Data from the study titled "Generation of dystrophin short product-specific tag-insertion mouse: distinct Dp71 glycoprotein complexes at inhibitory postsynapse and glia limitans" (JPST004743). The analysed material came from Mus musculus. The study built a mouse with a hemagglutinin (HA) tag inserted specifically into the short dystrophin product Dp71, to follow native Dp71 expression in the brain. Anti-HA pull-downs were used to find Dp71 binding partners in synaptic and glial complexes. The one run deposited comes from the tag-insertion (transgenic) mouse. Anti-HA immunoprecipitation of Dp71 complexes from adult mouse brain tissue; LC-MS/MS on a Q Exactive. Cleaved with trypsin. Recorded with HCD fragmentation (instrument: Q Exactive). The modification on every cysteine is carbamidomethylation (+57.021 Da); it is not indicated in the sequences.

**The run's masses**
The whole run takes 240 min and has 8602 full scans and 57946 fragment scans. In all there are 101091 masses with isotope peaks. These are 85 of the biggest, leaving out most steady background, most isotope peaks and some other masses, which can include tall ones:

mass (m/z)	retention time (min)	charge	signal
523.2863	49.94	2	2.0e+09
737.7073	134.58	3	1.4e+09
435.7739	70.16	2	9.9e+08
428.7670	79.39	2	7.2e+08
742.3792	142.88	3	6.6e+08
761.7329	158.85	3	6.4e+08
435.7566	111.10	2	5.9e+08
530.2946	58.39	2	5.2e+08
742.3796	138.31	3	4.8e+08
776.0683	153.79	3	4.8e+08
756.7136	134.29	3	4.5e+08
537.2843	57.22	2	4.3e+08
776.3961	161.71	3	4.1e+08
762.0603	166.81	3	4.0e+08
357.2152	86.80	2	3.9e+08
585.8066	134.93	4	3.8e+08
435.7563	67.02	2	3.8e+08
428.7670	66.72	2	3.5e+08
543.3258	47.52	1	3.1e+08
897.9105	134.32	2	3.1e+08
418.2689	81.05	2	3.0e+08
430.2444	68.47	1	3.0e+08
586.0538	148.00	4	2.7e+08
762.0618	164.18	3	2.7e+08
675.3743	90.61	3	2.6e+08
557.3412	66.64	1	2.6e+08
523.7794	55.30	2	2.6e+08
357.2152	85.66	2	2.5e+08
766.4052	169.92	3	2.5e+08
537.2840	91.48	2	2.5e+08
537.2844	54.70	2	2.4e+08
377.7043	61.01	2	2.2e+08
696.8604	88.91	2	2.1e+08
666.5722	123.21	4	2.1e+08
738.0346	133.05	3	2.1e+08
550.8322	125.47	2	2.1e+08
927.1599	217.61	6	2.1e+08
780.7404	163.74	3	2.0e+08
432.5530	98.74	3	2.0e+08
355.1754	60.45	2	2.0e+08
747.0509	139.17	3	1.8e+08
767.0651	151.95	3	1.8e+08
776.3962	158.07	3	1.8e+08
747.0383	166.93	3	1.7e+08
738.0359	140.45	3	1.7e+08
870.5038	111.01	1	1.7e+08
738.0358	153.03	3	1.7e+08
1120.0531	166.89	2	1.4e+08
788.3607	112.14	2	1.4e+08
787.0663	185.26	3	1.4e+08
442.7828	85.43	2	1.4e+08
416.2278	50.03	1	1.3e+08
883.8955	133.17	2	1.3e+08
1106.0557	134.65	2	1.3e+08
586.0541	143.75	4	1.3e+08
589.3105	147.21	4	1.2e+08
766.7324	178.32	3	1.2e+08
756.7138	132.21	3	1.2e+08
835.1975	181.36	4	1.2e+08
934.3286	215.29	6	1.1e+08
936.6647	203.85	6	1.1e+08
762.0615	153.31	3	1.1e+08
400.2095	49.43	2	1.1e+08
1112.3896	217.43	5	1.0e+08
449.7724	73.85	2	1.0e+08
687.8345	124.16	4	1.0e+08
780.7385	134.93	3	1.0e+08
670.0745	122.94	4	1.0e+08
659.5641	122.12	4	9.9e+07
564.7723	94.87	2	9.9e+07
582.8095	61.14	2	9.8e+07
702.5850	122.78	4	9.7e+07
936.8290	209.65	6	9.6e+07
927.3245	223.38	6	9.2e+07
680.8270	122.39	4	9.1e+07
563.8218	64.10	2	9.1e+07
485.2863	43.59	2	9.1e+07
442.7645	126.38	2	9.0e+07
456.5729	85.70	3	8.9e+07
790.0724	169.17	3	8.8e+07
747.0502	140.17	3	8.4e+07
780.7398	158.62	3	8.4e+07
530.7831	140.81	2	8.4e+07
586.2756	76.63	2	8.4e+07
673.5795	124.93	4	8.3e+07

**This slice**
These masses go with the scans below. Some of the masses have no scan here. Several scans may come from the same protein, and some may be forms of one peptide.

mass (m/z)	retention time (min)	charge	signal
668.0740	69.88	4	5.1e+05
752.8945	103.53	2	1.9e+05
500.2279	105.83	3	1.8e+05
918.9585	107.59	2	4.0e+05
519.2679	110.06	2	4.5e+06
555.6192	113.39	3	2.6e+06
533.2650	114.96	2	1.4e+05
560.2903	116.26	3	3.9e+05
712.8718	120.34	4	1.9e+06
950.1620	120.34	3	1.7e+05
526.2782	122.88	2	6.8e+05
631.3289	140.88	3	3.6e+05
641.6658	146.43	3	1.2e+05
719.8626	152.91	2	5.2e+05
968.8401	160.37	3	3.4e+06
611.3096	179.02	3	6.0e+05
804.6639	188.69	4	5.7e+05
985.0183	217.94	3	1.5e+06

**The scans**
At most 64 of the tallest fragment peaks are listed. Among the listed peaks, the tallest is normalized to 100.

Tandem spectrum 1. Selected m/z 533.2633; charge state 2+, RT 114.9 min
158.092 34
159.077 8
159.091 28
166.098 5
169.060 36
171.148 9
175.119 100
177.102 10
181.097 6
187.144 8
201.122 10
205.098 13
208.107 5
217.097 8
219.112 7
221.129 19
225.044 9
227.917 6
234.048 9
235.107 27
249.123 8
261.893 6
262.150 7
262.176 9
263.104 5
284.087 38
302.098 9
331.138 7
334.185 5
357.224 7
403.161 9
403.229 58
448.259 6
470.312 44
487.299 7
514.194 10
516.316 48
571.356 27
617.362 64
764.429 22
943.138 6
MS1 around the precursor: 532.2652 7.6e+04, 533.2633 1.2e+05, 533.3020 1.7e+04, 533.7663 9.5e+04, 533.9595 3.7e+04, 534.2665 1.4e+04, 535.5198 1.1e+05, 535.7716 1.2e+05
Top candidate: EGDFTLS[Formyl]LR (90%)
Explained peaks: 175.12 y1 | 617.36 y5 | 403.23 y3 | 516.32 y4 | 284.09 b3-H2O | 169.06 b2-H2O | 158.09 y1-NH3 | 235.11 internal DF-CO | 764.43 y6 | 221.13 internal FT-CO | 302.10 b3 | 159.08 a2 | 249.12 internal FT | 263.10 internal DF

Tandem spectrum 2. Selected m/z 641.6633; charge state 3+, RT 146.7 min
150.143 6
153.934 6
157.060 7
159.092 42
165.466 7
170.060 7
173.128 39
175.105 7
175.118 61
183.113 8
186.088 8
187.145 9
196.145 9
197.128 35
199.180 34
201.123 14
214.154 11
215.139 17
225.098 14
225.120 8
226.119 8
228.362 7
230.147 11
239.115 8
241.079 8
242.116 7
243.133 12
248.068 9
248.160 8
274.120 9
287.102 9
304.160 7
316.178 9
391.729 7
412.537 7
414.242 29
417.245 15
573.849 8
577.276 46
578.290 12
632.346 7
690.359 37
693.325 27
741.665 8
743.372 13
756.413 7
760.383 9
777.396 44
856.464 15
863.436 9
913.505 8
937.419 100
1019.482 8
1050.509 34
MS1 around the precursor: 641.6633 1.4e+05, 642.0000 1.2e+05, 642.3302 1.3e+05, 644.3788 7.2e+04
Top candidate: QIDKQFLICSICLER (99%)
Explained peaks: 937.42 y7 | 175.12 y1 | 577.28 y4 | 777.40 y6 | 173.13 internal SI-CO | 690.36 y5 | 1050.51 y8 | 215.14 internal LE-CO | 856.46 b7-NH3 | 417.25 y3 | 201.12 internal SI | 743.37 b6-NH3 | 243.13 internal LE | 214.15 a2 | 274.12 internal IC | 248.07 internal CS | 225.12 b2-NH3 | 183.11 internal SI-H2O | 304.16 y2

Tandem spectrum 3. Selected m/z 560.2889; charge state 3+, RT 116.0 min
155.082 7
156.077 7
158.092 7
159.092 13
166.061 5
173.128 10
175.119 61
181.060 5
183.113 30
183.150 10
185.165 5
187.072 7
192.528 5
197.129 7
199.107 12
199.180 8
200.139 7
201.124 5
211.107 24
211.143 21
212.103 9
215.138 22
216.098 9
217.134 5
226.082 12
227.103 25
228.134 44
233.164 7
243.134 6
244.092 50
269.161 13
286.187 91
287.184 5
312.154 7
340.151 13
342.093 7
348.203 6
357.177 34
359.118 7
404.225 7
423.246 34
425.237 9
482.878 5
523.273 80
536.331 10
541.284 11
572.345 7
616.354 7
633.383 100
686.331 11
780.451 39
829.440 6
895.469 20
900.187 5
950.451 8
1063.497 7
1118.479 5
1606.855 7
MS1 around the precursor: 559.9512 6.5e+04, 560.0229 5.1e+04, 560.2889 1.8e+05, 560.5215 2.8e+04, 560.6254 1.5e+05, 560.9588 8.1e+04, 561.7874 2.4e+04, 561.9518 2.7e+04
Top candidate: LNELADQDFPLHPR[Methyl] (85%); else another sequence or form (15%)
Explained peaks: 633.38 y5 | 286.19 y2 | 244.09 internal NE | 228.13 b2 | 780.45 y6 | 423.25 y3 | 357.18 b3 | 211.11 b2-NH3 | 215.14 internal EL-CO | 211.14 internal PL | 269.16 y2-NH3 | 340.15 b3-NH3 | 226.08 internal NE-H2O | 536.33 y4 | 183.15 internal PL-CO | 216.10 internal NE-CO | 616.35 y5-NH3 | 359.12 internal DQD | 200.14 a2 | 187.07 internal AD | 243.13 internal EL | 348.20 internal PLH

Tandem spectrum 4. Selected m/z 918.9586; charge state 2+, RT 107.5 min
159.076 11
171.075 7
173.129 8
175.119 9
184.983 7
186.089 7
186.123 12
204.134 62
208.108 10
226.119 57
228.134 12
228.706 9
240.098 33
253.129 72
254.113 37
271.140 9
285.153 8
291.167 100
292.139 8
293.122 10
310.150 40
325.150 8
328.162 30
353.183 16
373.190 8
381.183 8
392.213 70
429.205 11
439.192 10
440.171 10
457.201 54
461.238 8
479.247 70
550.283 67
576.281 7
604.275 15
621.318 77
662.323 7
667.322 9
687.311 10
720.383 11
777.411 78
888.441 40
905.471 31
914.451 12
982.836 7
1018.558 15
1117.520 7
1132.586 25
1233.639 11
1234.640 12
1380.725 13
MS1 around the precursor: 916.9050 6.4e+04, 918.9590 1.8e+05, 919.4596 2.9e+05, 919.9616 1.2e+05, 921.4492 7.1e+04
Top candidate: [Formyl]-NKGEFTNLQGVAASTSGK (90%)
Explained peaks: 291.17 y3 | 777.41 y9 | 621.32 y7 | 253.13 b2-H2O | 479.25 y5 | 392.21 y4 | 550.28 y6 | 204.13 y2 | 457.20 b4 | 310.15 b3-H2O | 888.44 y10-NH3 | 254.11 b2-NH3 | 905.47 y10 | 328.16 b3 | 1132.59 y12 | 1018.56 y11 | 604.28 b5 | 1380.73 y14 | 186.12 y2-H2O | 1234.64 y13 isotope | 228.13 internal NL | 914.45 b8-H2O | 1233.64 y13 | 159.08 internal AS | 720.38 y8 | 687.31 b6-H2O | 439.19 b4-H2O | 440.17 b4-NH3 | 271.14 b2 | 461.24 y5-H2O | 1117.52 b10 | 186.09 internal QG | 576.28 a5

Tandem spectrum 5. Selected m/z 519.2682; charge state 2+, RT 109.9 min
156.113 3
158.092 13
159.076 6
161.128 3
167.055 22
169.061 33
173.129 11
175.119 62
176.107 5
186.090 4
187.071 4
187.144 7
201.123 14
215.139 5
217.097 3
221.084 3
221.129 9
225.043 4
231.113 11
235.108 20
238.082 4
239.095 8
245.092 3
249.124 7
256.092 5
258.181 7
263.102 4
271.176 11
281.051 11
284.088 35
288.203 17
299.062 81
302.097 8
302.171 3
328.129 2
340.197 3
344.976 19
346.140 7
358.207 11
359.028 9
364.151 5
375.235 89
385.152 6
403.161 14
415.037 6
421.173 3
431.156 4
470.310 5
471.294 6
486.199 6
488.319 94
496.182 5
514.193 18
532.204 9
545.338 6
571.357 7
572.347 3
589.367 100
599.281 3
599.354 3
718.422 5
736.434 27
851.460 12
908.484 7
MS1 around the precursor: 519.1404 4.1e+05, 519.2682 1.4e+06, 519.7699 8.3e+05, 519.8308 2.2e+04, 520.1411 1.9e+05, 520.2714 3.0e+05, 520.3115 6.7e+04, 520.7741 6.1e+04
Against scan 1, this peptide measures about 27.99 Da lighter. Shared peaks include that scan's b3 and y1. Shifted by that mass: scan 1's y3 to 375.24, y4 to 488.32, y5 to 589.37, y6 to 736.43.
Top candidate: EGDFTLSLR (99%)
Explained peaks: 589.37 y5 | 488.32 y4 | 375.24 y3 | 175.12 y1 | 284.09 b3-H2O | 169.06 b2-H2O | 736.43 y6 | 235.11 internal DF-CO | 288.20 y2 | 201.12 internal LS | 158.09 y1-NH3 | 851.46 y7 | 173.13 internal LS-CO | 358.21 y3-NH3 | 231.11 internal FT-H2O | 271.18 y2-NH3 | 532.20 b5-H2O | 221.13 internal FT-CO | 302.10 b3 | 908.48 y8 | 249.12 internal FT | 346.14 internal DFT-H2O | 571.36 y5-H2O | 187.14 internal TL-CO | 471.29 y4-NH3 | 159.08 a2 | 718.42 y6-H2O | 215.14 internal TL | 470.31 y4-H2O | 364.15 internal DFT | 187.07 b2 | 431.16 b4-H2O | 263.10 internal DF | 302.17 internal TLS | 421.17 internal GDFT

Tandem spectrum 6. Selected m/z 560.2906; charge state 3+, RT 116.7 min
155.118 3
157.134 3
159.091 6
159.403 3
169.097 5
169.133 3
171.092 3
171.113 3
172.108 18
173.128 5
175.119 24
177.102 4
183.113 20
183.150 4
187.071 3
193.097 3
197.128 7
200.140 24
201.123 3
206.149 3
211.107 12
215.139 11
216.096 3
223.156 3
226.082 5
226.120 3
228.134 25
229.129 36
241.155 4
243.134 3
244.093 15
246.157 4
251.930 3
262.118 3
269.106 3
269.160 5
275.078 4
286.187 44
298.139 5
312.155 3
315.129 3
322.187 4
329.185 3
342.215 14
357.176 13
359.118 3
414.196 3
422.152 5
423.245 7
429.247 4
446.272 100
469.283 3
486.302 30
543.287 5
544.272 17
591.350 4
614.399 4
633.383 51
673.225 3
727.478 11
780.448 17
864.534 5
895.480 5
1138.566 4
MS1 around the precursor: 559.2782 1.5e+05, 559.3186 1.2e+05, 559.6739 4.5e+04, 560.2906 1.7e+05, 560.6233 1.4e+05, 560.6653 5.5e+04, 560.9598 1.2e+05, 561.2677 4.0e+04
The same precursor as scan 3. Shared peaks include scan 3's b2, b3, y2, y3, y5 and y6.
Top candidate: LNELADQDFPLHPR[Methyl] (85%); else another sequence or form (15%)
Explained peaks: 633.38 y5 | 286.19 y2 | 228.13 b2 | 200.14 a2 | 172.11 y1-NH3 | 780.45 y6 | 357.18 b3 | 211.11 b2-NH3 | 423.25 y3 | 895.48 y7 | 269.16 y2-NH3 | 1138.57 y9 | 329.19 a3 | 315.13 internal ADQ | 359.12 internal DQD

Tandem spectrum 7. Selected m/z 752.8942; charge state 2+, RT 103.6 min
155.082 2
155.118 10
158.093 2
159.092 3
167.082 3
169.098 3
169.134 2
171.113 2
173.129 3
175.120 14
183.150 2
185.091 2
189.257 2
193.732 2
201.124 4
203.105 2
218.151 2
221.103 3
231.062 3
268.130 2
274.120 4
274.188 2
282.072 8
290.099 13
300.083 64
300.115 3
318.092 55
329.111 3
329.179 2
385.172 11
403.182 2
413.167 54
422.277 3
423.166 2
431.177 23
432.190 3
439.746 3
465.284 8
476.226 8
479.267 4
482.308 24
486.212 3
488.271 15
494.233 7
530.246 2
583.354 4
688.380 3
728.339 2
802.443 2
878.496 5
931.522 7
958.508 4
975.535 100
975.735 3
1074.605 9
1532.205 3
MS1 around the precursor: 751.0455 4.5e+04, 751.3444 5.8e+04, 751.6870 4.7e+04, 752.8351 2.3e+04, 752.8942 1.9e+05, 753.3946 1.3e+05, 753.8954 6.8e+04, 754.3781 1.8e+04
Top candidate: [Formyl]-SDSLVPGTHTPPIR (85%); else another sequence or form (15%)
Explained peaks: 975.54 y9 | 300.08 b3-H2O | 318.09 b3 | 413.17 b4-H2O | 482.31 y4 | 431.18 b4 | 488.27 y9 2+ | 175.12 y1 | 290.10 a3 | 1074.61 y10 | 465.28 y4-NH3 | 494.23 internal PGTHT | 583.35 y5 | 479.27 y9-H2O 2+ | 201.12 internal SL | 958.51 y9-NH3 | 173.13 internal SL-CO | 231.06 b2 | 439.75 y8 2+ | 403.18 a4 | 158.09 y1-NH3 | 530.25 b5 | 155.08 internal PG

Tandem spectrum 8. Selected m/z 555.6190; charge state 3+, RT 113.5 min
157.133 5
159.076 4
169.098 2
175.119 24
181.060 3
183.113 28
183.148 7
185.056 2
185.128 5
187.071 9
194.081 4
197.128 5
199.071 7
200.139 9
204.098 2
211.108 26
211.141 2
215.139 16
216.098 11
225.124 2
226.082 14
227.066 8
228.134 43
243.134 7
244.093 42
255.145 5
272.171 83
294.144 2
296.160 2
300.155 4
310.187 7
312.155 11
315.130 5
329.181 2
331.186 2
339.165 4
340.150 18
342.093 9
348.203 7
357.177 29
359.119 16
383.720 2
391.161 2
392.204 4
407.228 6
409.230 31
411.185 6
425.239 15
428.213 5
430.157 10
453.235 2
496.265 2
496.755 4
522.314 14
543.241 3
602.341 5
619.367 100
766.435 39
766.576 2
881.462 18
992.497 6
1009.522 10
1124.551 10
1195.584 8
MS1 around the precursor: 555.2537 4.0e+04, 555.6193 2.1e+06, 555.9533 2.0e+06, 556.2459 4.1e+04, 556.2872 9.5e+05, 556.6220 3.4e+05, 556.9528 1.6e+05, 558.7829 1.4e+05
Relative to scan 3, this peptide measures about 14.01 Da lighter. The peaks in common include scan 3's b2 and b3. Moved by the same mass: that scan's y2 to 272.17, y3 to 409.23, y4 to 522.31, y5 to 619.37, y6 to 766.44.
Top candidate: LNELADQDFPLHPR (99%)
Explained peaks: 619.37 y5 | 272.17 y2 | 228.13 b2 | 244.09 internal NE | 766.44 y6 | 409.23 y3 | 357.18 b3 | 211.11 b2-NH3 | 175.12 y1 | 881.46 y7 | 340.15 b3-NH3 | 215.14 internal EL-CO | 359.12 internal DQD | 226.08 internal NE-H2O | 522.31 y4 | 216.10 internal NE-CO | 1009.52 y8 | 430.16 internal ADQD | 1124.55 y9 | 200.14 a2 | 187.07 internal AD | 1195.58 y10 | 243.13 internal EL | 310.19 y5 2+ | 348.20 internal PLH | 992.50 y8-NH3 | 255.15 y2-NH3 | 602.34 y5-NH3 | 315.13 internal ADQ | 185.13 internal LA | 157.13 internal LA-CO | 428.21 internal NELA | 392.20 y3-NH3 | 496.76 y8-NH3 2+ | 300.16 internal LAD | 159.08 internal AD-CO | 339.17 b3-H2O | 383.72 y6 2+ | 329.18 a3 | 225.12 internal EL-H2O | 453.24 b4-NH3 | 391.16 internal QDF

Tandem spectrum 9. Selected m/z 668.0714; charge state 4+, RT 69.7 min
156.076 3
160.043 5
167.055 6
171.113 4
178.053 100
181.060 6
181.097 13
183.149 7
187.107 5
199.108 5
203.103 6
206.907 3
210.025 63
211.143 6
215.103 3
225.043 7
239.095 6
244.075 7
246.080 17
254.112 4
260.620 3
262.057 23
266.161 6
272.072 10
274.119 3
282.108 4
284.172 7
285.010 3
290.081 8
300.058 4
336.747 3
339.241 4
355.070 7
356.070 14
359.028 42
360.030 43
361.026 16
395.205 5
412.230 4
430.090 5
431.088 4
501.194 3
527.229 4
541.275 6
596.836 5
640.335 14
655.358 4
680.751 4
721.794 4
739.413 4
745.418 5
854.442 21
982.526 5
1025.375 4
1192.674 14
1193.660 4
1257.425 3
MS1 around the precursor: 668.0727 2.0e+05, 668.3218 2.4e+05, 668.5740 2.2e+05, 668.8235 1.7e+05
Top candidate: ECTEGEHAEHPTVPLKDVVEQHK (99%)
Explained peaks: 854.44 y7 | 1192.67 y10 | 640.34 y5 | 181.10 y4 3+ | 272.07 b2-H2O | 290.08 b2 | 284.17 y2 | 266.16 y2-H2O | 541.28 y4 | 395.21 y3-NH3 | 745.42 y13 2+ | 596.84 y10 2+ | 982.53 y8 | 339.24 internal PLK | 1025.38 b9-H2O | 680.75 b12-H2O 2+ | 739.41 y6 | 655.36 y17 3+ | 412.23 y3

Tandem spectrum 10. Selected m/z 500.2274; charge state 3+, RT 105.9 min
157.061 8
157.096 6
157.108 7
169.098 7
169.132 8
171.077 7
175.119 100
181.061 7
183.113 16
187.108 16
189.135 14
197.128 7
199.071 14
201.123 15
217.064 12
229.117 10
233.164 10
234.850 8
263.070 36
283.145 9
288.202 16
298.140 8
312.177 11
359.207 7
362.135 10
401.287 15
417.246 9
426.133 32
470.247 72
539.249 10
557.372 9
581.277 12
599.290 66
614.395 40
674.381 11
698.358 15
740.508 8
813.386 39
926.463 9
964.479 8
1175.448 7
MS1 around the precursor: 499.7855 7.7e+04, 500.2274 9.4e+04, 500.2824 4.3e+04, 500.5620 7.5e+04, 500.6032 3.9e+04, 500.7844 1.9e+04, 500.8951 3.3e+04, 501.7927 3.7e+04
Top candidate: M[Oxidation]DYFLDVESAHR (99%)
Explained peaks: 175.12 y1 | 470.25 y4 | 599.29 y5 | 813.39 y7 | 263.07 b2 | 426.13 b3 | 201.12 internal LD-CO | 698.36 y6 | 199.07 b2-CH4SO | 581.28 y5-H2O | 312.18 y2 | 229.12 internal LD | 362.14 b3-CH4SO | 539.25 internal DYFL | 926.46 y8 | 157.11 y1-H2O

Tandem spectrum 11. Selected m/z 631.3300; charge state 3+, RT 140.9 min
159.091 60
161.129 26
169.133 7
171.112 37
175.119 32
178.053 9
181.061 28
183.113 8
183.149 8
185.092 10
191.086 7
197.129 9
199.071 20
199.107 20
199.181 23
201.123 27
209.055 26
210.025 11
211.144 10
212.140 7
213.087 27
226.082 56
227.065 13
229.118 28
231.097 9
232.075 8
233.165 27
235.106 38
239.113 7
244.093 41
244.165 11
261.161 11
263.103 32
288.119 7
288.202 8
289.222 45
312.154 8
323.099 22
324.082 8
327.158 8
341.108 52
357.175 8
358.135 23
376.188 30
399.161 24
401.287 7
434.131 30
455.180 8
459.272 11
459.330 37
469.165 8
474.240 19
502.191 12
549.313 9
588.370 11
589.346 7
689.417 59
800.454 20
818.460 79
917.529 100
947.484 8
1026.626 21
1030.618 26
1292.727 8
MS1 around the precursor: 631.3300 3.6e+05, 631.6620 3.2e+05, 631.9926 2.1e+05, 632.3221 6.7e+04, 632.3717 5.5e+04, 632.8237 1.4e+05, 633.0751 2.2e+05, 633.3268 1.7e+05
Top candidate: ENDQLDFIVETEGLKK[Methyl] (75%); else ENDQLDFIVETEGLK[Methyl]K (15%)
The fragments leave the site open.
Explained peaks (best match): 917.53 y8 | 818.46 y7 | 689.42 y6 | 226.08 b2-H2O | 341.11 b3-H2O | 289.22 y2 | 244.09 b2 | 235.11 internal DF-CO | 459.33 y4 | 171.11 internal GL | 263.10 internal DF | 376.19 internal LDF | 229.12 internal LD | 233.17 internal FI-CO | 201.12 internal LD-CO | 213.09 internal ET-H2O | 161.13 y1 | 1030.62 y9 | 358.14 internal NDQ | 800.45 y7-H2O | 227.07 b2-NH3 | 459.27 y8 2+ | 261.16 internal FI | 588.37 y5 | 231.10 internal ET | 357.18 internal DQL | 469.17 b4-H2O | 1292.73 y11 | 288.12 internal TEG | 589.35 y10 2+

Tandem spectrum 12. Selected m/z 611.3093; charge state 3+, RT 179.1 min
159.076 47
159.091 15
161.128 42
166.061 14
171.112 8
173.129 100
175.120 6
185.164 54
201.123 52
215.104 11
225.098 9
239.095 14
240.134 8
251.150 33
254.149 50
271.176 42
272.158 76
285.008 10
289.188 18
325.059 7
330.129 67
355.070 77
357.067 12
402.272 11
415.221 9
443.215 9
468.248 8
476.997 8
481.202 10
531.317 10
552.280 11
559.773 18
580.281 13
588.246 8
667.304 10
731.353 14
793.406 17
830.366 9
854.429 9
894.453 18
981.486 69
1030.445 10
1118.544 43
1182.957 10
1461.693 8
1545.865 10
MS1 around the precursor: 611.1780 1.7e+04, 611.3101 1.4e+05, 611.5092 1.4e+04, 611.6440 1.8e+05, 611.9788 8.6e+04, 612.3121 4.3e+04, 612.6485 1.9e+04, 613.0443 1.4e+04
Top candidate: none found

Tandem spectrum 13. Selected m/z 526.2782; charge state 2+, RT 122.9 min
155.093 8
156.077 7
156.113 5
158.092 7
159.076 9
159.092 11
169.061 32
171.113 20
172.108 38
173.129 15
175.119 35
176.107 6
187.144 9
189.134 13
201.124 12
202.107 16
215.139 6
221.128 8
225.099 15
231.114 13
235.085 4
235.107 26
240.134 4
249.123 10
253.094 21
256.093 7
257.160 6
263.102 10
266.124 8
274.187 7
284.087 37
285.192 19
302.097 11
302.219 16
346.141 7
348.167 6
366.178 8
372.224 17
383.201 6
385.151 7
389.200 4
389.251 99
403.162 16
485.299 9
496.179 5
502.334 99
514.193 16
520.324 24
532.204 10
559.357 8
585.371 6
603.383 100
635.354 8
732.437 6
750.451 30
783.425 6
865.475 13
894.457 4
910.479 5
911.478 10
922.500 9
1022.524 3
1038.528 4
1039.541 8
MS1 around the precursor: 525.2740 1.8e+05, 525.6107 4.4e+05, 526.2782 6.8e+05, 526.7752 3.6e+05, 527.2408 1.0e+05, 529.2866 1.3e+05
Against scan 5, the neutral mass is about 14.02 Da heavier. The peaks in common include that scan's b3. Moved by the same mass: scan 5's y1 to 189.13, y2 to 302.22, y3 to 389.25, y4 to 502.33, y5 to 603.38.
Top candidate: EGDFTLSLR[Methyl] (85%); else another sequence or form (15%)
Explained peaks: 603.38 y5 | 502.33 y4 | 389.25 y3 | 172.11 y1-NH3 | 284.09 b3-H2O | 169.06 b2-H2O | 750.45 y6 | 235.11 internal DF-CO | 285.19 y2-NH3 | 372.22 y3-NH3 | 302.22 y2 | 173.13 internal LS-CO | 231.11 internal FT-H2O | 865.48 y7 | 189.13 y1 | 201.12 internal LS | 302.10 b3 | 263.10 internal DF | 532.20 b5-H2O | 249.12 internal FT | 922.50 y8 | 187.14 internal TL-CO | 159.08 a2 | 221.13 internal FT-CO | 585.37 y5-H2O | 215.14 internal TL | 732.44 y6-H2O

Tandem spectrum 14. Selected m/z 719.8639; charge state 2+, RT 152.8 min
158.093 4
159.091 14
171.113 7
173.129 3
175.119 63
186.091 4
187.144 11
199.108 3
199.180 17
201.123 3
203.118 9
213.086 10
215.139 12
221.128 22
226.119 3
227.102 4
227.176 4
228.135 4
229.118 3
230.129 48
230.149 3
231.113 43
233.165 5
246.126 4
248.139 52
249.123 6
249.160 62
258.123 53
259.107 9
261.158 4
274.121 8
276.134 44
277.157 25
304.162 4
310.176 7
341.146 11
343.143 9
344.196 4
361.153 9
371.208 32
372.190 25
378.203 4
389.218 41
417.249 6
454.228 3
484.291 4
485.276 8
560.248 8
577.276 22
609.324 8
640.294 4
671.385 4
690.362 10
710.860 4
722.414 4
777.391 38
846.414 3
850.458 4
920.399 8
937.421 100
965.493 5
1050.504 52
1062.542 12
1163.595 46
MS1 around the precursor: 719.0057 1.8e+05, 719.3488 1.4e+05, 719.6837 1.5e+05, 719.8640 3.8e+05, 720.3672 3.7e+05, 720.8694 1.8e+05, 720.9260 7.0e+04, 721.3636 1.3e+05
Relative to scan 2, the neutral mass is about 484.25 Da lighter. Shared peaks include that scan's y1, y2, y3, y4, y5, y6, y7 and y8.
Top candidate: QFLICSICLER (99%)
Explained peaks: 937.42 y7 | 175.12 y1 | 258.12 b2-H2O | 248.14 a2 | 1050.50 y8 | 1163.60 y9 | 276.13 b2 | 389.22 b3 | 777.39 y6 | 371.21 b3-H2O | 372.19 b3-NH3 | 577.28 y4 | 199.18 internal LI-CO | 690.36 y5 | 361.15 internal ICS | 259.11 b2-NH3 | 343.14 internal ICS-H2O | 560.25 y4-NH3 | 485.28 b4-NH3 | 274.12 internal IC | 920.40 y7-NH3 | 417.25 y3 | 233.17 internal FL-CO | 246.13 internal IC-CO | 227.18 internal LI | 158.09 y1-NH3 | 261.16 internal FL | 304.16 y2 | 710.86 parent-H2O 2+ | 484.29 b4-H2O | 201.12 internal SI | 173.13 internal SI-CO

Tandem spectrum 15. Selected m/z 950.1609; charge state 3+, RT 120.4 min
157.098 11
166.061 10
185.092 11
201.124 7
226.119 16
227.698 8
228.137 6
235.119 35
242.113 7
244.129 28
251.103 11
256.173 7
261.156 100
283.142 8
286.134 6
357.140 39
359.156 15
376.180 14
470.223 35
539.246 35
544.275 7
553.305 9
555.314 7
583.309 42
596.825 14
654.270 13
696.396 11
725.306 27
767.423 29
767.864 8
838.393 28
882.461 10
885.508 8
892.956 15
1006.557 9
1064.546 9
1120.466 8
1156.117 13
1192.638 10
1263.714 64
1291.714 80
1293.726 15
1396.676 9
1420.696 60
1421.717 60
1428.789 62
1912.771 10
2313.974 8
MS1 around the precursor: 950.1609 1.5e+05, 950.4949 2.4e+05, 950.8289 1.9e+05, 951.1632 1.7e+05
Top candidate: SPGQLQRPTGVAVHPSGDIIIADYDNK (99%)
Explained peaks: 261.16 y2 | 1291.71 b13 | 1263.71 a13 | 1420.70 y13 | 583.31 internal PSGDII | 357.14 internal PSGD | 470.22 internal PSGDI | 235.12 internal HP | 539.25 y4 | 767.42 b7 | 244.13 y2-NH3 | 838.39 y7 | 725.31 y6 | 892.96 b18 2+ | 359.16 y3-NH3 | 596.83 b12 2+ | 376.18 y3 | 654.27 y5 | 157.10 a2 | 185.09 b2 | 1192.64 b12 | 283.14 internal PGQ | 242.11 b3

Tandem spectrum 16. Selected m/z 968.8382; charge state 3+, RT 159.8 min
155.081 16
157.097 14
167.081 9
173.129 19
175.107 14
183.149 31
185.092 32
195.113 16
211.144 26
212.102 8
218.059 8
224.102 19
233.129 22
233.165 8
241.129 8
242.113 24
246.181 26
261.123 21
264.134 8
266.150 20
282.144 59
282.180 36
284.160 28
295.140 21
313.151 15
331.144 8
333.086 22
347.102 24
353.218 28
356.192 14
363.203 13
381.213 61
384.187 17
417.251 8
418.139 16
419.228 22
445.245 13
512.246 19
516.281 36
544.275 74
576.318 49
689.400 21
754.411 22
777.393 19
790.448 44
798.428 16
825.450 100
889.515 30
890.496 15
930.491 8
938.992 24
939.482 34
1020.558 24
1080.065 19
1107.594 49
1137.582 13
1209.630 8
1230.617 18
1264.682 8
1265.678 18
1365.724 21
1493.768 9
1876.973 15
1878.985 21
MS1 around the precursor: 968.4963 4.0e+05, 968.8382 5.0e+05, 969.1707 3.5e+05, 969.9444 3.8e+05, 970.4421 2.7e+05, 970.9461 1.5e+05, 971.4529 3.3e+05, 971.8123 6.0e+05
Top candidate: none found

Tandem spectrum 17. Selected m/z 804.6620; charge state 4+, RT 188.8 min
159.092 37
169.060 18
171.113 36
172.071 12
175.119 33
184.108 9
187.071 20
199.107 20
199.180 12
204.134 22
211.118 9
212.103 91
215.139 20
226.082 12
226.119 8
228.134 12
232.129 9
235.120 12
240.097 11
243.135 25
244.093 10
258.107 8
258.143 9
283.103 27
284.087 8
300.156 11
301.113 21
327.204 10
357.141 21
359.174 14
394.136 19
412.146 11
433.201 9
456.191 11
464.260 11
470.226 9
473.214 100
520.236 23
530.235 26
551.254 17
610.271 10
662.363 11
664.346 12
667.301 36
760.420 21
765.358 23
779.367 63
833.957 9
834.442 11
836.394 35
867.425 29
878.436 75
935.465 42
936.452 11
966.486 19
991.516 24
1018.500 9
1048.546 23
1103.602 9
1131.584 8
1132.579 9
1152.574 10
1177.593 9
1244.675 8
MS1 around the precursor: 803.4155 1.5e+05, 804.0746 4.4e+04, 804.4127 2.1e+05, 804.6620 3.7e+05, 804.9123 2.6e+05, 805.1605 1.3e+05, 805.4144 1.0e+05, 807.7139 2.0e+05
Top candidate: PTGVAVHPSGDIIIADYDNKWVSIFSNDGK (90%)
Explained peaks: 159.09 immonium W | 171.11 a2 | 667.30 y6 | 867.43 y8 | 520.24 y5 | 204.13 y2 | 357.14 internal PSGD | 199.11 b2 | 966.49 y9 | 228.13 a3 | 662.36 b7 | 300.16 internal IAD | 1152.57 y10 | 327.20 internal GVAV | 258.14 internal TGV | 433.20 y4 | 470.23 internal PSGDI | 1132.58 b12 isotope | 1018.50 b11 | 1244.68 b13 | 1131.58 b12

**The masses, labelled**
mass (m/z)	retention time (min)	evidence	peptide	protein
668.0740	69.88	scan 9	ECTEGEHAEHPTVPLKDVVEQHK	Trim2
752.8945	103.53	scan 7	[Formyl]-SDSLVPGTHTPPIR	Phactr1
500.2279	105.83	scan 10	M[Oxidation]DYFLDVESAHR	Phactr1
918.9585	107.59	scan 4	[Formyl]-NKGEFTNLQGVAASTSGK	Trim2
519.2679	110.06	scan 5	EGDFTLSLR	Trim2
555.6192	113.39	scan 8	LNELADQDFPLHPR	Trim2
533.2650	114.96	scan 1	EGDFTLS[Formyl]LR	Trim2
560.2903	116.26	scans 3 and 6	LNELADQDFPLHPR[Methyl]	Trim2
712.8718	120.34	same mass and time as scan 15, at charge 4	SPGQLQRPTGVAVHPSGDIIIADYDNK	Trim2
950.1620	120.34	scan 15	SPGQLQRPTGVAVHPSGDIIIADYDNK	Trim2
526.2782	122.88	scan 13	EGDFTLSLR[Methyl]	Trim2
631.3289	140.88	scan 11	ENDQLDFIVETEGLKK[Methyl] (site uncertain)	Trim2
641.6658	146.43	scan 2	QIDKQFLICSICLER	Trim2
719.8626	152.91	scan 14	QFLICSICLER	Trim2
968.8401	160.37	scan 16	unknown	-
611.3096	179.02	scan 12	unknown	-
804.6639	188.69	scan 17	PTGVAVHPSGDIIIADYDNKWVSIFSNDGK	Trim2
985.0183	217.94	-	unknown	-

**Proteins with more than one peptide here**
- Scans 1, 2, 3, 4, 5, 6, 8, 9, 11, 13, 14, 15 and 17: 9 peptides of Tripartite motif-containing protein 2 (Trim2, Q9ESN6). These scans cover residues 15-29, 140-162, 281-310, 398-406, 482-499 and 529-565 of its 744 residues.
- Scans 7 and 10: 2 peptides of Phosphatase and actin regulator 1 (Phactr1, Q2M3X8). These scans cover residues 6-17 and 95-108 of its 580 residues.